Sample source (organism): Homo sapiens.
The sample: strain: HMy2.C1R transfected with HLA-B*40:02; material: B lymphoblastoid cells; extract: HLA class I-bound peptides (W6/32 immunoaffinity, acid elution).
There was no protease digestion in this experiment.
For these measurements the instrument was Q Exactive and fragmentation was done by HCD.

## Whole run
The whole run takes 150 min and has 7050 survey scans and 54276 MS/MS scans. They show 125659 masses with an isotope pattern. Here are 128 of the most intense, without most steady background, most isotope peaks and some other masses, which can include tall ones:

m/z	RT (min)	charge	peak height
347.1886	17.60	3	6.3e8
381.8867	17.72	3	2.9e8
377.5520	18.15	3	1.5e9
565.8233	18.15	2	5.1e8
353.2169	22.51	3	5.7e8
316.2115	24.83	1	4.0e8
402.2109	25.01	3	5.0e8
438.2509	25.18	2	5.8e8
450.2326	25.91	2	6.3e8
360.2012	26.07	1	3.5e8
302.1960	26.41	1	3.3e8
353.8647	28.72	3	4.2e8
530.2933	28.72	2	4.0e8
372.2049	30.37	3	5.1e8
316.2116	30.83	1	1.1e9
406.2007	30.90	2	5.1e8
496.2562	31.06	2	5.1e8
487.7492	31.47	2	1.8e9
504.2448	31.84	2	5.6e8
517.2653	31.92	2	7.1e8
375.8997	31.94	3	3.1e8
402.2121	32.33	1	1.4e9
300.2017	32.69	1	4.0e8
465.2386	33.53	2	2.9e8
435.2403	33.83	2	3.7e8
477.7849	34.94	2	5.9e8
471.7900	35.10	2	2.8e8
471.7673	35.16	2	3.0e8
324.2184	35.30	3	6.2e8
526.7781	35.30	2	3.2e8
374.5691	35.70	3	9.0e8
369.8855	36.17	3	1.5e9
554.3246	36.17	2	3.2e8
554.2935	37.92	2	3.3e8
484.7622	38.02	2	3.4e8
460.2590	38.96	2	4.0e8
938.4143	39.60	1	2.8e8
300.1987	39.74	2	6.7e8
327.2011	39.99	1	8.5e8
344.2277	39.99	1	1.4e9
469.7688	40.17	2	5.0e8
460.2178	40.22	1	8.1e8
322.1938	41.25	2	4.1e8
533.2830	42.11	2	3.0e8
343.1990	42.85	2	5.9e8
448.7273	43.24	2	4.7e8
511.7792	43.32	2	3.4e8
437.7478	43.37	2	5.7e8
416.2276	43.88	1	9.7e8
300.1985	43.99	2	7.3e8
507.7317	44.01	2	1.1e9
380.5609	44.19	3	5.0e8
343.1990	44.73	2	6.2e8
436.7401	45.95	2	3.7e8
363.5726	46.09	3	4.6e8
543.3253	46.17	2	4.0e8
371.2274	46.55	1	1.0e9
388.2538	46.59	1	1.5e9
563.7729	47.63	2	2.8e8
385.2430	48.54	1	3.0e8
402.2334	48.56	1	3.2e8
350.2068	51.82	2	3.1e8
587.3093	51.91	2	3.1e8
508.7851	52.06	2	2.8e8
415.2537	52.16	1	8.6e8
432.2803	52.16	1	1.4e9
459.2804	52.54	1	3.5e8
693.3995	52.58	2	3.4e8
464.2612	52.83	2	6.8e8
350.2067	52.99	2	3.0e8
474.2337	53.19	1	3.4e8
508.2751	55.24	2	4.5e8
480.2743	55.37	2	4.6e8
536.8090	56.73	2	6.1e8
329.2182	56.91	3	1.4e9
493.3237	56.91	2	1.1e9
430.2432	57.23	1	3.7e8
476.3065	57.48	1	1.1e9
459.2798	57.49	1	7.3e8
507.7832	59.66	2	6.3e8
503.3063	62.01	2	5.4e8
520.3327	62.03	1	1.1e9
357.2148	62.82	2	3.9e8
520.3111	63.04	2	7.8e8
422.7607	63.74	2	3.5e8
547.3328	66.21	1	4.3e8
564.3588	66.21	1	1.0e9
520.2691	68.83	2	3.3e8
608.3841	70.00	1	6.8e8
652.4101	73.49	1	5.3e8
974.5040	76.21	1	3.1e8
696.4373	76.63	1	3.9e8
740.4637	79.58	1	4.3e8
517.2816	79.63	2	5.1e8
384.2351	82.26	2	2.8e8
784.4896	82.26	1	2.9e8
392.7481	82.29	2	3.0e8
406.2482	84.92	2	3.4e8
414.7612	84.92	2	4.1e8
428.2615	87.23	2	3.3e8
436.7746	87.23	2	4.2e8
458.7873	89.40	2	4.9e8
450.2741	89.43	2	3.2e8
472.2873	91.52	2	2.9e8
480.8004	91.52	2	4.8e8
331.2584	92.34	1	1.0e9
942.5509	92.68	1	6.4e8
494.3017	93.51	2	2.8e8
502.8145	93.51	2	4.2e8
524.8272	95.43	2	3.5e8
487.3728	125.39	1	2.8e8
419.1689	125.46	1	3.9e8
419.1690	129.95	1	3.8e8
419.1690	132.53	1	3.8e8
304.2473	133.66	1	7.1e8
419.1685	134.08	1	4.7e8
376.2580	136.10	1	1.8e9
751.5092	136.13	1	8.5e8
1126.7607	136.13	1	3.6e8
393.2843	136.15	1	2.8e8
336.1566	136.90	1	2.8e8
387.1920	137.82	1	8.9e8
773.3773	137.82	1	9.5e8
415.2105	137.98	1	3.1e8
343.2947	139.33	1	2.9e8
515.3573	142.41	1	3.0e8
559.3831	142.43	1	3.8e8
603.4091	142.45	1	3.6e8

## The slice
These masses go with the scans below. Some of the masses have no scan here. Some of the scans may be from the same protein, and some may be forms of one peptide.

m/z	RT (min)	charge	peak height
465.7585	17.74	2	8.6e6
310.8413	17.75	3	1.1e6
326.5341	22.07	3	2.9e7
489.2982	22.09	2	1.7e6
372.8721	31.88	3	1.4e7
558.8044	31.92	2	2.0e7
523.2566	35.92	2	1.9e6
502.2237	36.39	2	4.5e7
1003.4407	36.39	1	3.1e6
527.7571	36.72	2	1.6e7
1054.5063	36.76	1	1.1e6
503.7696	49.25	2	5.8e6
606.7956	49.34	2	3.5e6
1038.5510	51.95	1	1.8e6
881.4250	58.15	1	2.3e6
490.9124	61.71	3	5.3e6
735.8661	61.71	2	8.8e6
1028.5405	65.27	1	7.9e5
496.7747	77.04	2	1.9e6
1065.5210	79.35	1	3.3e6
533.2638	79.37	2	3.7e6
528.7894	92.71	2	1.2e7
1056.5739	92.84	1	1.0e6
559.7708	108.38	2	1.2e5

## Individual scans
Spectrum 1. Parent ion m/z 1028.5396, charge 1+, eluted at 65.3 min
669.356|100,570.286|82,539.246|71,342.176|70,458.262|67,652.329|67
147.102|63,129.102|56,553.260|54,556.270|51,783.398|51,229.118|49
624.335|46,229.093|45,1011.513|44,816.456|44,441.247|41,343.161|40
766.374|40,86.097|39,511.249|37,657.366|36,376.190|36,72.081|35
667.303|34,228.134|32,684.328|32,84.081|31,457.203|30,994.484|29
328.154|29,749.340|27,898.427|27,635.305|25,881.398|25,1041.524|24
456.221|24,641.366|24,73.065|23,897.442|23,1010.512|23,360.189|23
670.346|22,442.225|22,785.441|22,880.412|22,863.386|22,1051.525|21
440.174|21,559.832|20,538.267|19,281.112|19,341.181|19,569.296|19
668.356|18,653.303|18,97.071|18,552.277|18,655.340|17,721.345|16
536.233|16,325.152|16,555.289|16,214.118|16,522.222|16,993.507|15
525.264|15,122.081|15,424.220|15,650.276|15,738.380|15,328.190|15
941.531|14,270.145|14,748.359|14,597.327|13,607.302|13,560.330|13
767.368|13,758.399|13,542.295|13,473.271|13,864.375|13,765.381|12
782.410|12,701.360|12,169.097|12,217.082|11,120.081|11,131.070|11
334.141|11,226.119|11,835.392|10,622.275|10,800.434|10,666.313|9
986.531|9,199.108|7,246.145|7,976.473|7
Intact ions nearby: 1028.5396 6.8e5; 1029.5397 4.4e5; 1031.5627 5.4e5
Proposed peptides:
* VEVNNLNNL (0.99)
Assigned peaks:
72.081,imm(V)
86.097,imm(L/I)
228.134,y2-H2O
229.118,b2
246.145,y2
325.152,int. EVN-H2O
328.190,b3
342.176,y3-H2O
343.161,int. EVN
360.189,y3
424.220,b4-H2O
441.247,int. VNNL
442.225,b4
456.221,int. NNLN
457.203,int. EVNN
473.271,y4
538.267,b5-H2O
539.246,b5-NH3
556.270,b5
570.286,y5-NH3
652.329,b6-NH3
669.356,b6
684.328,y6-NH3
701.360,y6
765.381,b7-H2O
766.374,b7-NH3
783.398,b7
800.434,y7
880.412,b8-NH3
897.442,b8
1010.512,precursor-H2O
1011.513,precursor-NH3

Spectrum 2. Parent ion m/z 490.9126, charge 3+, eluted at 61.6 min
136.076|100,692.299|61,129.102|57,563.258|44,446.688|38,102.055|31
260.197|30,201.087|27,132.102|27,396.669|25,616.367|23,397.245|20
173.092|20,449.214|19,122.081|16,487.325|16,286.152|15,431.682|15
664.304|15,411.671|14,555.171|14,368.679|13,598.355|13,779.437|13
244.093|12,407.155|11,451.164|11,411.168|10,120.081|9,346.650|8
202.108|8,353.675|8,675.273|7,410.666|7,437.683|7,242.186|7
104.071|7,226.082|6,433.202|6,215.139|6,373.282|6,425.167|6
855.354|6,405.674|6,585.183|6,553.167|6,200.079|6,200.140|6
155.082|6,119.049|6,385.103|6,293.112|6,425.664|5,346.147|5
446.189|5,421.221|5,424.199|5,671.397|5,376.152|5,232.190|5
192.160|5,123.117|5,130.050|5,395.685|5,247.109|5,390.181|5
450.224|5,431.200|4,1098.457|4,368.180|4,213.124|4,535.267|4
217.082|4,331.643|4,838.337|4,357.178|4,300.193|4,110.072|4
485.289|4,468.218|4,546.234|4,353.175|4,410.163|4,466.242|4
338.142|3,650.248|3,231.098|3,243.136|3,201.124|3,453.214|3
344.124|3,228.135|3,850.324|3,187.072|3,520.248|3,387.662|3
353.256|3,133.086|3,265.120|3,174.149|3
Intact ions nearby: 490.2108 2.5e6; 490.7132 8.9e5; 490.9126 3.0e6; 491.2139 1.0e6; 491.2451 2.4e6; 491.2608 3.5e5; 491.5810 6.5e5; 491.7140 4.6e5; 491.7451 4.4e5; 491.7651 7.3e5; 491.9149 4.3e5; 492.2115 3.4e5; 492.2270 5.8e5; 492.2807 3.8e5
Proposed peptides:
* REYNEYENIKL (0.99)
Assigned peaks:
102.055,imm(E)
132.102,y1
136.076,imm(Y)
242.186,y2-H2O
260.197,y2
286.152,b2
338.142,b5-NH3 2+
346.650,b5 2+
357.178,int. ENI
373.282,y3
407.155,int. EYN
421.221,a3
431.200,b3-H2O
449.214,b3
487.325,y4
546.234,b4-NH3
563.258,b4
598.355,y5-H2O
616.367,y5
664.304,a5
675.273,b5-NH3
692.299,b5
779.437,y6
838.337,b6-NH3
855.354,b6
1098.457,b8

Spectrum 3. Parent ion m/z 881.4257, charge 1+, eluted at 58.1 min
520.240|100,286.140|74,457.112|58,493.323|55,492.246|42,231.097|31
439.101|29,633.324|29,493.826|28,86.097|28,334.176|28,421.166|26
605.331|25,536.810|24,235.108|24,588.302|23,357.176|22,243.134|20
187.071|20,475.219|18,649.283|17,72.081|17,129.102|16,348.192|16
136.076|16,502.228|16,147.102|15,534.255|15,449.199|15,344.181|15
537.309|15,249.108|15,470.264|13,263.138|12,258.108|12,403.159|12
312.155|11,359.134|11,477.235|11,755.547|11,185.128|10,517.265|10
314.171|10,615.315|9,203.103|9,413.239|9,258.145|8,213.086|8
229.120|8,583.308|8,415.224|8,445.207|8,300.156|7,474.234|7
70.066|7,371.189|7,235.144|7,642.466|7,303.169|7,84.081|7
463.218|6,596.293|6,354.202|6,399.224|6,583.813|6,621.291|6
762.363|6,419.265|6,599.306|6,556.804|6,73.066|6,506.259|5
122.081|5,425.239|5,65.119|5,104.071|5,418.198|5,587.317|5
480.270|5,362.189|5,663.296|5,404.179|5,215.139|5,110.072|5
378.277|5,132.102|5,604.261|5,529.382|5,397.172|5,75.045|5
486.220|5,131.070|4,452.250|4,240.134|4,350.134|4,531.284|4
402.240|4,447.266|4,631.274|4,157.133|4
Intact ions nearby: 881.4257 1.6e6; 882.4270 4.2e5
Proposed peptides:
* GEVYAIET (0.99)
Assigned peaks:
72.081,imm(V)
86.097,imm(L/I)
136.076,imm(Y)
187.071,b2
231.097,y2-H2O
249.108,y2
258.145,a3
286.140,b3
314.171,int. AIE
334.176,int. VYA
344.181,y3-H2O
348.192,int. YAI
362.189,y3
449.199,b4
463.218,int. EVYA
477.235,int. YAIE
492.246,a5
502.228,b5-H2O
520.240,b5
596.293,y5
605.331,a6
615.315,b6-H2O
633.324,b6
762.363,b7

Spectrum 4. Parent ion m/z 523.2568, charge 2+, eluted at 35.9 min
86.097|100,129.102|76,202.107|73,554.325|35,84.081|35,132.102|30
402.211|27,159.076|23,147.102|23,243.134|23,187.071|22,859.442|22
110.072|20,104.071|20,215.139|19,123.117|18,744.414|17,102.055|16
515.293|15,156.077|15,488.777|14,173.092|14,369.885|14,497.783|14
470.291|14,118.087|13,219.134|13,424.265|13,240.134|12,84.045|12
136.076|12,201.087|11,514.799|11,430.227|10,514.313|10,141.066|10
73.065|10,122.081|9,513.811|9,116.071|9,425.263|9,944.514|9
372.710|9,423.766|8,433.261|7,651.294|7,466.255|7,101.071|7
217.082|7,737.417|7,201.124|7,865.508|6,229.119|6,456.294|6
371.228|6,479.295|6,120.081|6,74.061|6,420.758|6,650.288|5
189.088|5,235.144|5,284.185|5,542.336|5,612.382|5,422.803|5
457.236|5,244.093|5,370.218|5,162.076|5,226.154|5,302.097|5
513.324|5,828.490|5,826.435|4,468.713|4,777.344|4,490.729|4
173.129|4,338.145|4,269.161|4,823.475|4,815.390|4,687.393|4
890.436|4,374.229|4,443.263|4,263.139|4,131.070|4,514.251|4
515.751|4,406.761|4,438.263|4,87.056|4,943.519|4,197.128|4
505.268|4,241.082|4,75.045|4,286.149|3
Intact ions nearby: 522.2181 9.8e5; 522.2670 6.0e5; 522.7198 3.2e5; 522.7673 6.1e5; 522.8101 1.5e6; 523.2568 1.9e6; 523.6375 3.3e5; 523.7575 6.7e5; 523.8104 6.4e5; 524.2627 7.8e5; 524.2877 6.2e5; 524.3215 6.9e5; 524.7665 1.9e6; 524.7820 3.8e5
Proposed peptides:
* GEDGYVRIH (0.99)
Assigned peaks:
84.045,imm(E-H2O)
86.097,imm(L/I)
102.055,imm(E)
110.072,imm(H)
136.076,imm(Y)
156.077,y1
159.076,a2
187.071,b2
269.161,y2
302.097,b3
372.710,y6 2+
425.263,y3
430.227,y7 2+
514.251,precursor-H2O 2+
687.393,y5
744.414,y6
859.442,y7
890.436,b8

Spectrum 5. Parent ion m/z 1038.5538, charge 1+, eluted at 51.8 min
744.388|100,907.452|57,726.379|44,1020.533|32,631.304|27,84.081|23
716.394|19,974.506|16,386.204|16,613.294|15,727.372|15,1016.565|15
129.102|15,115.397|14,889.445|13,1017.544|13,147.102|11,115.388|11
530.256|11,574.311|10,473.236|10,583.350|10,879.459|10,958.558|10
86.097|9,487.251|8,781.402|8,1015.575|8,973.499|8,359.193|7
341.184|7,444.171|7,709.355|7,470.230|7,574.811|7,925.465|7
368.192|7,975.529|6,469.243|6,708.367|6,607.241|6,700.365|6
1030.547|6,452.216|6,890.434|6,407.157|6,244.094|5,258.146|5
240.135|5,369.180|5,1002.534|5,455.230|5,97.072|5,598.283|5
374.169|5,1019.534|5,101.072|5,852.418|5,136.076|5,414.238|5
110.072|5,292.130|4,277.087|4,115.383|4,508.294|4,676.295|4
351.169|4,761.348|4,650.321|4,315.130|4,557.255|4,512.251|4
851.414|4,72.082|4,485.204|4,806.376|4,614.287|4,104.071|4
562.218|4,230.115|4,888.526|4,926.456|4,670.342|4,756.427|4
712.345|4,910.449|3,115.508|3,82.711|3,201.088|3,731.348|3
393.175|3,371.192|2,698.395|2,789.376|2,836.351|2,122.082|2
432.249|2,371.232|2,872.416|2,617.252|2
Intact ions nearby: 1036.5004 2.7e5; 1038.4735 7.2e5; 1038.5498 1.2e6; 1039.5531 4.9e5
Proposed peptides:
* KEQSGTIYL (0.90)
Assigned peaks:
84.081,imm(K-NH3)
86.097,imm(L/I)
101.072,imm(Q)
136.076,imm(Y)
258.146,b2
359.193,int. SGTI
374.169,int. QSGT
386.204,b3
455.230,b4-H2O
473.236,b4
512.251,b5-H2O
530.256,b5
613.294,b6-H2O
631.304,b6
716.394,a7
726.379,b7-H2O
744.388,b7
781.402,y7
879.459,a8
889.445,b8-H2O
890.434,b8-NH3
907.452,b8
910.449,y8
1020.533,precursor-H2O

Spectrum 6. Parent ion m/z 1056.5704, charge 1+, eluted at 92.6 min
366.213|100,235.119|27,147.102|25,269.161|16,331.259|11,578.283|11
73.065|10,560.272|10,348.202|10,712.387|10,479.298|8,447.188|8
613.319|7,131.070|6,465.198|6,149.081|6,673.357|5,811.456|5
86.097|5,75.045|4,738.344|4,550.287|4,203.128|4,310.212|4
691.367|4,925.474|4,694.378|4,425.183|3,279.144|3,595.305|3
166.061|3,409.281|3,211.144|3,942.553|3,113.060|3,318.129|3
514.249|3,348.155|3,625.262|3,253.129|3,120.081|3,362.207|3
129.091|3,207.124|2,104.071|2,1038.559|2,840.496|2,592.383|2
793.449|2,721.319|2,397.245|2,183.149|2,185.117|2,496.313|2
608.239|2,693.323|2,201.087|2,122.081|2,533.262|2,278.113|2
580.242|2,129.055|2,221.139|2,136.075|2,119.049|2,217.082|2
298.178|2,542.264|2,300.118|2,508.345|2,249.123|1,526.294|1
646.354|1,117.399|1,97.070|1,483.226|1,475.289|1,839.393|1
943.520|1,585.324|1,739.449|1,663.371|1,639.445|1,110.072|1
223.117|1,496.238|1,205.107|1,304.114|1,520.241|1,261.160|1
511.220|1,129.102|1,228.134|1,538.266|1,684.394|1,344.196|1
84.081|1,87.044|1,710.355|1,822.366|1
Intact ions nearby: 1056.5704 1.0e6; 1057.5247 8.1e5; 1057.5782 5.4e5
Proposed peptides:
* SETFLLPHL (0.99)
Assigned peaks:
86.097,imm(L/I)
110.072,imm(H)
120.081,imm(F)
183.149,int. LP-CO
207.124,int. PH-CO
211.144,int. LP
217.082,b2
235.119,int. PH
249.123,int. TF
261.160,int. FL
269.161,y2
318.129,b3
344.196,int. TFL-H2O
348.202,y3-H2O
362.207,int. TFL
366.213,y3
447.188,b4-H2O
465.198,b4
475.289,int. TFLL
479.298,y4
550.287,a5
560.272,b5-H2O
578.283,b5
592.383,y5
663.371,a6
673.357,b6-H2O
691.367,b6
739.449,y6
840.496,y7
925.474,b8
1038.559,precursor-H2O
Likely co-fragmented peptide: AEFYNITSL (1+), giving b2 201.087, b3 348.155, b4 511.220, b5 625.262, b6 738.344, b7 839.393

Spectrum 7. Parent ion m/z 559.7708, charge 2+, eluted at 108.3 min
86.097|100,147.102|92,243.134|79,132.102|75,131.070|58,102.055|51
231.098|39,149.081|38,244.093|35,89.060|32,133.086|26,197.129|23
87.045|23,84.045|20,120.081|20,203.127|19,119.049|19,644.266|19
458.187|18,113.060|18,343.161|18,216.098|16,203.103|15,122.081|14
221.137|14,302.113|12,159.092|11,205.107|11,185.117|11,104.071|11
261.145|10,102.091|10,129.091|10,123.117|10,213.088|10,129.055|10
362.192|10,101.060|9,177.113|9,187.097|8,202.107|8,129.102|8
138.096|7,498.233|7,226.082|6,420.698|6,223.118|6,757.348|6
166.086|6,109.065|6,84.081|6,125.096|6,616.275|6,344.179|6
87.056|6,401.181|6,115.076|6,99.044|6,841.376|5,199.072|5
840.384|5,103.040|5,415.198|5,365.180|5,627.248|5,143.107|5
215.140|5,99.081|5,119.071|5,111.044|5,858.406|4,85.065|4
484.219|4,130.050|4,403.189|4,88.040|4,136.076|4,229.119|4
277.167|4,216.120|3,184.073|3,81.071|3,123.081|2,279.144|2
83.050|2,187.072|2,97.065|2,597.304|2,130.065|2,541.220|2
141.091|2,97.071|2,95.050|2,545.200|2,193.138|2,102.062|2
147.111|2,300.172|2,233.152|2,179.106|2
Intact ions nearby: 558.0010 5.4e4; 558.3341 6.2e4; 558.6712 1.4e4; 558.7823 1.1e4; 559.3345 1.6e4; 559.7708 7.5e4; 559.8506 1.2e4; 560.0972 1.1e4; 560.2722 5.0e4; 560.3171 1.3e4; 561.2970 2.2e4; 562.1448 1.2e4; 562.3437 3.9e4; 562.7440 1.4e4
Proposed peptides:
* NEVDWLTEL (0.99)
Assigned peaks:
84.045,imm(E-H2O)
86.097,imm(L/I)
87.056,a1
88.040,imm(D)
102.055,imm(E)
132.102,y1
159.092,imm(W)
216.098,a2
226.082,b2-H2O
243.134,y2-H2O
244.093,b2
261.145,y2
343.161,b3
344.179,y3-H2O
362.192,y3
401.181,int. VDW
415.198,int. DWL
458.187,b4
616.275,a5
627.248,b5-NH3
644.266,b5
757.348,b6
840.384,b7-H2O
841.376,b7-NH3
858.406,b7

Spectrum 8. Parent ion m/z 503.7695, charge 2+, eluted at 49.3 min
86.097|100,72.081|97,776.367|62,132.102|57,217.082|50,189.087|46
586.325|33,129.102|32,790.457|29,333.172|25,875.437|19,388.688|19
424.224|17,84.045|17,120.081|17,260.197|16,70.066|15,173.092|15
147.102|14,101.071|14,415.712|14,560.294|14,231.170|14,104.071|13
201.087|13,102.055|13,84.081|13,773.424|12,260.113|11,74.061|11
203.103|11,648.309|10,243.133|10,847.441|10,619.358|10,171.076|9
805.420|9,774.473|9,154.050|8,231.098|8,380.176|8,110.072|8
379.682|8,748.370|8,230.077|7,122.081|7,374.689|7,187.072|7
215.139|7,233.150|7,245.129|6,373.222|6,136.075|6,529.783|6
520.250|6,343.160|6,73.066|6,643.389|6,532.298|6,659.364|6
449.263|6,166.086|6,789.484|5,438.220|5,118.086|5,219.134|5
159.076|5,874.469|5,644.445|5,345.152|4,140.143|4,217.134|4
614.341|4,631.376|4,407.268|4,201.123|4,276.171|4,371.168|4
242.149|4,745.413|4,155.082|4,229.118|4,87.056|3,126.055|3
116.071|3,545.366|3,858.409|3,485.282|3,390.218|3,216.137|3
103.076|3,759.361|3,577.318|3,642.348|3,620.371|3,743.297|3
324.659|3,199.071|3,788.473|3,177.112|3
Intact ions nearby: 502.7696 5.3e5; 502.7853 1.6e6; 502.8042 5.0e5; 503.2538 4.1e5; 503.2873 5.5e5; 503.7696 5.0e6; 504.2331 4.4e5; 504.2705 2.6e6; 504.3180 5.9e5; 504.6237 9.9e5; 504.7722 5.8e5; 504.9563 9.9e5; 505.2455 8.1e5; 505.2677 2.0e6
Proposed peptides:
* SEFRQQVL (0.99)
Assigned peaks:
72.081,imm(V)
84.045,imm(E-H2O)
86.097,imm(L/I)
101.071,imm(Q)
102.055,imm(E)
120.081,imm(F)
132.102,y1
189.087,a2
199.071,b2-H2O
217.082,b2
231.170,y2
324.659,b5 2+
379.682,b6-H2O 2+
380.176,b6-NH3 2+
388.688,b6 2+
438.220,b7 2+
520.250,b4
560.294,int. FRQQ
643.389,y5
648.309,b5
748.370,a6
773.424,y6-NH3
776.367,b6
790.457,y6
847.441,a7
858.409,b7-NH3
875.437,b7

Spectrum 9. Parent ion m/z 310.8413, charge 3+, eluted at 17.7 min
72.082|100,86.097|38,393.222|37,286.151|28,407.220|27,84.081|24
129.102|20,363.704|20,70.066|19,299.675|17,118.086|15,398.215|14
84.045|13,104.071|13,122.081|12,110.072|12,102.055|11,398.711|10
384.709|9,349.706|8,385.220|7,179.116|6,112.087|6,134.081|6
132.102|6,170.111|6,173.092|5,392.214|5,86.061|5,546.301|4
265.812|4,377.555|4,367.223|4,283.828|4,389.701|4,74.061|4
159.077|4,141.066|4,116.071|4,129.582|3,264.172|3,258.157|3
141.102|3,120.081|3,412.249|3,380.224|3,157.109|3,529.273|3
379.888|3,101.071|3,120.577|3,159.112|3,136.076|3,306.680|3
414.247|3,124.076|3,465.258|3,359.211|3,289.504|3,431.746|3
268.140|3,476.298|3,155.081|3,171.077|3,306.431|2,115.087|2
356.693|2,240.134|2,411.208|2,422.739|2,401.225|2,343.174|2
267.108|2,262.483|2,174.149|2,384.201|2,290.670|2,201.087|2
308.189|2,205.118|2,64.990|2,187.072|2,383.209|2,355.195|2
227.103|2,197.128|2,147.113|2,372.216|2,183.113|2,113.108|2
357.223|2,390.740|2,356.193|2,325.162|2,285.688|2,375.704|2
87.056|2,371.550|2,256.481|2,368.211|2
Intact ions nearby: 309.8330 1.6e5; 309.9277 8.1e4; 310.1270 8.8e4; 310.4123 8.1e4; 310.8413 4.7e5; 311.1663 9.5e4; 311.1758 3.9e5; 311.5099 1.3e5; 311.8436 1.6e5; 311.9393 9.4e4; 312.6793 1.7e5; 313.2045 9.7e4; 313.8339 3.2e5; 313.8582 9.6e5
Proposed peptides:
* REVGRQSV (0.99)
Assigned peaks:
72.082,imm(V)
84.045,imm(E-H2O)
101.071,imm(Q)
102.055,imm(E)
112.087,imm(R-NH3)
118.086,y1
205.118,y2
258.157,a2
268.140,b2-H2O
286.151,b2
290.670,b5-H2O 2+
299.675,b5 2+
355.195,b6-NH3 2+
357.223,a3
363.704,b6 2+
385.220,b3
398.215,b7-H2O 2+
398.711,b7-NH3 2+
407.220,b7 2+
529.273,y5-NH3
546.301,y5

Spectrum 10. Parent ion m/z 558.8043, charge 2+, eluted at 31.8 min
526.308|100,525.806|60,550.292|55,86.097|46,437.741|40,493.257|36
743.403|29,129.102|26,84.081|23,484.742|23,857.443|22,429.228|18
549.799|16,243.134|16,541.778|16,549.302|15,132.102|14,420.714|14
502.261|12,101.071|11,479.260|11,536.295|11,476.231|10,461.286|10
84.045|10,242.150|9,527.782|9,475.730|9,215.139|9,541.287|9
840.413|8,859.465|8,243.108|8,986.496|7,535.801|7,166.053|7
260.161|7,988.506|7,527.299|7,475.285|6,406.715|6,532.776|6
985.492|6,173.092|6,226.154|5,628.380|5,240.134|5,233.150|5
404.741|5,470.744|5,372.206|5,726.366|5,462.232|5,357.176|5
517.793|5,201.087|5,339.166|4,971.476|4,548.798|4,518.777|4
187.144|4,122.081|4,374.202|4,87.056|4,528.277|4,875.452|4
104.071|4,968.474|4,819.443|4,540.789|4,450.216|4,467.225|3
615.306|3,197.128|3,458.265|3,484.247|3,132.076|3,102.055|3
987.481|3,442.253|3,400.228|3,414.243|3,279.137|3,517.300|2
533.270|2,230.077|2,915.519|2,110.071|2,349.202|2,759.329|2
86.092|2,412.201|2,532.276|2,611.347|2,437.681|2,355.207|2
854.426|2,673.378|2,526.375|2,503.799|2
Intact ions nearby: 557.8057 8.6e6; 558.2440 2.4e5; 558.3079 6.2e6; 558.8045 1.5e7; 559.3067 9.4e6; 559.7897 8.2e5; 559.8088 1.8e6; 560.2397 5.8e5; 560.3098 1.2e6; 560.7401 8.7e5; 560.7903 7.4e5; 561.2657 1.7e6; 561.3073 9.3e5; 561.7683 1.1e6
Proposed peptides:
* KERTLDNQL (0.99)
Assigned peaks:
84.045,imm(E-H2O)
84.081,imm(K-NH3)
86.097,imm(L/I)
87.056,imm(N)
101.071,imm(Q)
102.055,imm(E)
132.102,y1
240.134,b2-H2O
242.150,y2-H2O
243.134,y2-NH3
260.161,y2
357.176,y3-NH3
372.206,b6 2+
374.202,y3
414.243,b3
420.714,b7-NH3 2+
429.228,b7 2+
484.247,b8-H2O 2+
484.742,b8-NH3 2+
493.257,b8 2+
549.799,precursor-H2O 2+
550.292,precursor-NH3 2+
611.347,b5-NH3
628.380,b5
743.403,b6
840.413,b7-NH3
857.443,b7
859.465,y7
968.474,b8-NH3
971.476,y8-NH3
988.506,y8

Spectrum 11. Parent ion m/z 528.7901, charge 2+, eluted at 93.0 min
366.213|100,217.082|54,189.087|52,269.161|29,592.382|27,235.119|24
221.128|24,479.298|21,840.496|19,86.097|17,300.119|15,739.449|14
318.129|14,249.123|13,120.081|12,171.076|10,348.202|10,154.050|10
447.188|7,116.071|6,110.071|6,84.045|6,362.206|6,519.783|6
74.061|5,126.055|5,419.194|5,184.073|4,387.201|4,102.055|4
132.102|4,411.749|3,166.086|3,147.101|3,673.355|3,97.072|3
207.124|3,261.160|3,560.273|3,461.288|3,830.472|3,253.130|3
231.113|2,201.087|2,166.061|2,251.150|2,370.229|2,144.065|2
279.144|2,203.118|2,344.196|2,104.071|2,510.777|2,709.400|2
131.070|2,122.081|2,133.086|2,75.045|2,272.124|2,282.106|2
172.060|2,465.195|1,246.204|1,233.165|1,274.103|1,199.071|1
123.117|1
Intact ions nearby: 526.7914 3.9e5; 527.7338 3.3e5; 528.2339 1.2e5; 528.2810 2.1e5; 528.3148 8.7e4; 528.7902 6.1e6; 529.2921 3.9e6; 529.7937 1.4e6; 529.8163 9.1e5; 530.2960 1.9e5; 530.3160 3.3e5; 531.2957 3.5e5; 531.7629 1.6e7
Same neutral mass as scan 6, in a different charge state and at about the same time. Shared peaks include that scan's b3, b4, y2, y3, y4, y5, y6 and y7.
Proposed peptides:
* SETFLLPHL (0.99)
Assigned peaks:
74.061,imm(T)
84.045,imm(E-H2O)
86.097,imm(L/I)
102.055,imm(E)
110.071,imm(H)
120.081,imm(F)
132.102,y1
189.087,a2
199.071,b2-H2O
207.124,int. PH-CO
217.082,b2
221.128,int. TF-CO
231.113,int. TF-H2O
233.165,int. FL-CO
235.119,int. PH
249.123,int. TF
251.150,y2-H2O
261.160,int. FL
269.161,y2
300.119,b3-H2O
318.129,b3
344.196,int. TFL-H2O
348.202,y3-H2O
362.206,int. TFL
366.213,y3
370.229,y6 2+
411.749,y7-H2O 2+
447.188,b4-H2O
461.288,y4-H2O
465.195,b4
479.298,y4
519.783,precursor-H2O 2+
560.273,b5-H2O
592.382,y5
673.355,b6-H2O
739.449,y6
840.496,y7

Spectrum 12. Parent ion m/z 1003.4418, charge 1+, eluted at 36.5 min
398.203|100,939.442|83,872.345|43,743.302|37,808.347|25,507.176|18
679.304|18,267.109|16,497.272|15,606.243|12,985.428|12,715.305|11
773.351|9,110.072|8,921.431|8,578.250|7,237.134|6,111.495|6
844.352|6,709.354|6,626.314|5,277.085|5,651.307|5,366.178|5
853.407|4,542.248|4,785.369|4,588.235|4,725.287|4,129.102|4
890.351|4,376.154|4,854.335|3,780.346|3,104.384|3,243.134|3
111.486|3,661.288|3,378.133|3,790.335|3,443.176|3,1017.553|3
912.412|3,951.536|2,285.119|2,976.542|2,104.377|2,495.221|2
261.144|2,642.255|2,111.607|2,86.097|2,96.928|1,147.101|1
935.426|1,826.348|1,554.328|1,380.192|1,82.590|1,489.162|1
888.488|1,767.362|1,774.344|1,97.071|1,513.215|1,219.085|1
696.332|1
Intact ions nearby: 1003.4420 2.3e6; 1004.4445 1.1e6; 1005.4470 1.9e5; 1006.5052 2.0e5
Proposed peptides:
* TEM[Oxidation]EVHEL (0.99)
Assigned peaks:
86.097,imm(L/I)
110.072,imm(H)
237.134,int. VH
243.134,y2-H2O
261.144,y2
267.109,int. HE
277.085,int. EM[Oxidation]
366.178,int. EVH
376.154,int. M[Oxidation]EV
378.133,b3
380.192,y3-H2O
398.203,y3
443.176,b4-CH4SO
489.162,b4-H2O
495.221,int. EVHE
497.272,y4
507.176,b4
513.215,int. M[Oxidation]EVH
542.248,b5-CH4SO
578.250,a5
588.235,b5-H2O
606.243,b5
626.314,y5
679.304,b6-CH4SO
709.354,y6-CH4SO
715.305,a6
725.287,b6-H2O
743.302,b6
773.351,y6
808.347,b7-CH4SO
844.352,a7
854.335,b7-H2O
872.345,b7
939.442,precursor-CH4SO
985.428,precursor-H2O

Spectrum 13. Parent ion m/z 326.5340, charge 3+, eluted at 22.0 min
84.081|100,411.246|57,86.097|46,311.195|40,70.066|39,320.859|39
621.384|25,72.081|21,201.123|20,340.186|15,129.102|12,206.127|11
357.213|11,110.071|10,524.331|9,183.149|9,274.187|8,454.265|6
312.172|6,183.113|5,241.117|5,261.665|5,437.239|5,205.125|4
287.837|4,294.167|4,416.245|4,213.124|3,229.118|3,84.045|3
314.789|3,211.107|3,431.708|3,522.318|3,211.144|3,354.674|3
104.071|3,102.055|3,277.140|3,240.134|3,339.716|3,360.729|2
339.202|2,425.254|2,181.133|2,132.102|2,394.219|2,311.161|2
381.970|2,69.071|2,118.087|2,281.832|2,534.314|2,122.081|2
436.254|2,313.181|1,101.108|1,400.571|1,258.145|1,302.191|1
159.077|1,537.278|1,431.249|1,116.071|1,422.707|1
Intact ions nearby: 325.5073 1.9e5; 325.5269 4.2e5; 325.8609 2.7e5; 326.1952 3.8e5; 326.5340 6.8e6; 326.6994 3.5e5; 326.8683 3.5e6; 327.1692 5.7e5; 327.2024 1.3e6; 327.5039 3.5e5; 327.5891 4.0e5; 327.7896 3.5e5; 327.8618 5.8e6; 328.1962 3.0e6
Proposed peptides:
* KEVPIHRV (0.99)
Assigned peaks:
70.066,imm(P)
72.081,imm(V)
84.045,imm(E-H2O)
84.081,imm(K-NH3)
86.097,imm(L/I)
101.108,a1
102.055,imm(E)
110.071,imm(H)
118.087,y1
183.149,int. PI-CO
201.123,int. EV-CO
206.127,y3 2+
211.107,int. EV-H2O
211.144,int. PI
229.118,int. EV
240.134,b2-H2O
241.117,b2-NH3
258.145,b2
274.187,y2
294.167,int. HR
311.195,y5 2+
320.859,precursor-NH3 3+
339.202,b3-H2O
340.186,b3-NH3
357.213,b3
360.729,y6 2+
394.219,y3-NH3
411.246,y3
416.245,y7-H2O 2+
425.254,y7 2+
436.254,b4-H2O
437.239,b4-NH3
454.265,b4
524.331,y4
621.384,y5

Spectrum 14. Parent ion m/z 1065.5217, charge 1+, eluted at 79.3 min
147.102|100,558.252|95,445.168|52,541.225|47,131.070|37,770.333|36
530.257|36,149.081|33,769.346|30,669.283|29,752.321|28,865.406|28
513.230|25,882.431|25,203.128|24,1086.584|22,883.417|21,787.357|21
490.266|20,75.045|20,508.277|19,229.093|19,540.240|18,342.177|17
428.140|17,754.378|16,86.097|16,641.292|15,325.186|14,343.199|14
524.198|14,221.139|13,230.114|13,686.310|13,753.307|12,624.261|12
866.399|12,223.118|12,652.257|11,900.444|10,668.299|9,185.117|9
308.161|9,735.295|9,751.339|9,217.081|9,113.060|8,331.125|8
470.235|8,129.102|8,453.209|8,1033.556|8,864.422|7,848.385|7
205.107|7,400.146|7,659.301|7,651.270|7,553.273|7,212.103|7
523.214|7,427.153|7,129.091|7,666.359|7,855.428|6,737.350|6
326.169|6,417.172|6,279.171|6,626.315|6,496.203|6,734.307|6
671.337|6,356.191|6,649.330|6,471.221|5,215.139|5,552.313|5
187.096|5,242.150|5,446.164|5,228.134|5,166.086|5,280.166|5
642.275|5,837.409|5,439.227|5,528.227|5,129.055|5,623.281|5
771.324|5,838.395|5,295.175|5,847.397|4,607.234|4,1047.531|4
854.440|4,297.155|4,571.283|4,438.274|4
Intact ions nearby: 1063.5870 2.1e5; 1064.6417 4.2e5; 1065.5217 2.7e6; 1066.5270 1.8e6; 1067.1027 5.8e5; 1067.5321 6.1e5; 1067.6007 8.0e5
Proposed peptides:
* SENNIQTIF (0.99)
Assigned peaks:
86.097,imm(L/I)
166.086,y1
217.081,b2
279.171,y2
325.186,int. IQT-H2O
331.125,b3
342.177,int. NNI
343.199,int. IQT
356.191,int. NIQ
417.172,a4
427.153,b4-H2O
428.140,b4-NH3
445.168,b4
470.235,int. NNIQ
471.221,int. ENNI
490.266,y4-H2O
508.277,y4
530.257,a5
540.240,b5-H2O
541.225,b5-NH3
558.252,b5
668.299,b6-H2O
669.283,b6-NH3
686.310,b6
769.346,b7-H2O
770.333,b7-NH3
787.357,b7
882.431,b8-H2O
883.417,b8-NH3
900.444,b8

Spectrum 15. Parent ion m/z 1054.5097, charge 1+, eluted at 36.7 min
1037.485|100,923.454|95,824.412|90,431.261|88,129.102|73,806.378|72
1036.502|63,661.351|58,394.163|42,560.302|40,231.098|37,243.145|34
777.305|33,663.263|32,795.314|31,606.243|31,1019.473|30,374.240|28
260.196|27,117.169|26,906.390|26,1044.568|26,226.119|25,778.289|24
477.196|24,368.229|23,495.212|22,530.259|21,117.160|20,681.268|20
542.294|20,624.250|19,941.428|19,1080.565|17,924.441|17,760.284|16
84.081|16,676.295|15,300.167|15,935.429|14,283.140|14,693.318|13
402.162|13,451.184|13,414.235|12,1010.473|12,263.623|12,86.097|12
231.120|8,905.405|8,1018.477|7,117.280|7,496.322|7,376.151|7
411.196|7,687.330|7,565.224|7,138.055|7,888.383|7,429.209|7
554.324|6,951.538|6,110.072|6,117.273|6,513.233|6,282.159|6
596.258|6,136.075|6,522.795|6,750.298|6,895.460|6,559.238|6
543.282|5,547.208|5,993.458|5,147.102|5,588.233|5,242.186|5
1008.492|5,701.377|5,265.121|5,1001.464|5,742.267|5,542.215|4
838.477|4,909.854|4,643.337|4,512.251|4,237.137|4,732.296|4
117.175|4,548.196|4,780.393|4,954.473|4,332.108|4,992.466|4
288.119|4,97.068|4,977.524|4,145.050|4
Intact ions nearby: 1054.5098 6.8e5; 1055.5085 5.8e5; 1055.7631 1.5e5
Proposed peptides:
* TEYTEGNKL (0.99)
Assigned peaks:
84.081,imm(K-NH3)
86.097,imm(L/I)
136.075,imm(Y)
231.098,b2
242.186,y2-H2O
243.145,int. NK
260.196,y2
288.119,int. TEG
300.167,int. GNK
374.240,y3
394.163,b3
402.162,int. TEGN
414.235,y4-NH3
429.209,int. EGNK
431.261,y4
451.184,int. YTEG
477.196,b4-H2O
495.212,b4
542.294,y5-H2O
543.282,y5-NH3
560.302,y5
596.258,a5
606.243,b5-H2O
624.250,b5
643.337,y6-H2O
661.351,y6
663.263,b6-H2O
681.268,b6
777.305,b7-H2O
778.289,b7-NH3
795.314,b7
824.412,y7
905.405,b8-H2O
906.390,b8-NH3
1036.502,precursor-H2O
1037.485,precursor-NH3

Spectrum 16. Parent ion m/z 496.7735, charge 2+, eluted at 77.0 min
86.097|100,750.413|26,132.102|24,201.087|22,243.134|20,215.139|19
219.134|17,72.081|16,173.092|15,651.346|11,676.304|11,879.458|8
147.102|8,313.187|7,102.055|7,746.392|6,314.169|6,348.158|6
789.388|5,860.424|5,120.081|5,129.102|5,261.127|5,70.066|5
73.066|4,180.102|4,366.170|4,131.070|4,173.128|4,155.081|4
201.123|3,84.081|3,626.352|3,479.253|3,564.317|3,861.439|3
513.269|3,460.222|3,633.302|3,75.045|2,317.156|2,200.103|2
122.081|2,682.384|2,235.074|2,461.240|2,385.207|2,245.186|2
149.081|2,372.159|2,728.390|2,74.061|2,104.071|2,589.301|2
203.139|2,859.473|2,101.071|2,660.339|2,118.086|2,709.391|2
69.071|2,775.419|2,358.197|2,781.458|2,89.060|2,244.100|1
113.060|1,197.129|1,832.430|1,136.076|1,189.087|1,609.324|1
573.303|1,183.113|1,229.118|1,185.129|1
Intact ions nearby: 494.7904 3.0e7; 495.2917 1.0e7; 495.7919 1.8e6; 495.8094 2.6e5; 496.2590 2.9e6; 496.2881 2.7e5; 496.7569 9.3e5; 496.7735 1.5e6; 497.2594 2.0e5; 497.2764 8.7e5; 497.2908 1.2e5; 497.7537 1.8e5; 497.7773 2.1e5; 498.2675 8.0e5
Proposed peptides:
* IEVSFREL (0.99)
Assigned peaks:
72.081,imm(V)
86.097,imm(L/I)
102.055,imm(E)
120.081,imm(F)
132.102,y1
201.123,int. EV-CO
215.139,a2
229.118,int. EV
243.134,b2
564.317,y4
651.346,y5
750.413,y6
861.439,b7
879.458,y7
Likely co-fragmented peptide: AEIAQLM[Oxidation]SL (2+), giving b2 201.087, y2 219.134, b3 314.169, y3 366.170, b4 385.207, y4 479.253, b5 513.269, b6 626.352

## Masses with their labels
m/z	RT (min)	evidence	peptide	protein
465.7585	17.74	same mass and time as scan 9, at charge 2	REVGRQSV	ITGB7
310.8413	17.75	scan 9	REVGRQSV	ITGB7
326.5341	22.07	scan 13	KEVPIHRV	SND1
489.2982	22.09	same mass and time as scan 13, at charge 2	KEVPIHRV	SND1
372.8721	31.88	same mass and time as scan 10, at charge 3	KERTLDNQL	ITGB7
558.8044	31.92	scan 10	KERTLDNQL	ITGB7
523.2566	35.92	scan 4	GEDGYVRIH	EIF3I
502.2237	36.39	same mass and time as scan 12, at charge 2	TEM[Oxidation]EVHEL	PHACTR1
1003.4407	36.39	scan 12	TEM[Oxidation]EVHEL	PHACTR1
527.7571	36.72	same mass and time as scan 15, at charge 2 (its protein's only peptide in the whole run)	TEYTEGNKL	RLIM (rests on one peptide)
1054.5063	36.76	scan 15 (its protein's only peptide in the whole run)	TEYTEGNKL	RLIM (rests on one peptide)
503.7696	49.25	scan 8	SEFRQQVL	GSE1
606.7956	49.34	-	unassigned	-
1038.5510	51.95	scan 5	KEQSGTIYL	NUP62
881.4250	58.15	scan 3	GEVYAIET	METAP2
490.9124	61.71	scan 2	REYNEYENIKL	IKZF3
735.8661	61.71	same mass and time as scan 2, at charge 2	REYNEYENIKL	IKZF3
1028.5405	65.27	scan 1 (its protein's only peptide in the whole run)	VEVNNLNNL	EIF4EBP2 (rests on one peptide)
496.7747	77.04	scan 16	IEVSFREL	NOL11
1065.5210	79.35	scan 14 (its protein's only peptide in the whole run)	SENNIQTIF	ITGB1 (rests on one peptide)
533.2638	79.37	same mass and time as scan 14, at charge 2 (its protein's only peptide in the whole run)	SENNIQTIF	ITGB1 (rests on one peptide)
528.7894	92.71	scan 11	SETFLLPHL	NOL11
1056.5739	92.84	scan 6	SETFLLPHL	NOL11
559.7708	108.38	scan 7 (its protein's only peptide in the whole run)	NEVDWLTEL	HBP1 (rests on one peptide)

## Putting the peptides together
- Scans 6, 11 and 16: 2 peptides of Nucleolar protein 11 (NOL11, Q9H8H0). These scans cover residues 597-605 and 691-698 of its 719 residues.
- Scans 9 and 10: 2 peptides of Integrin beta-7 (ITGB7, P26010). These scans cover residues 244-251 and 689-697 of its 798 residues.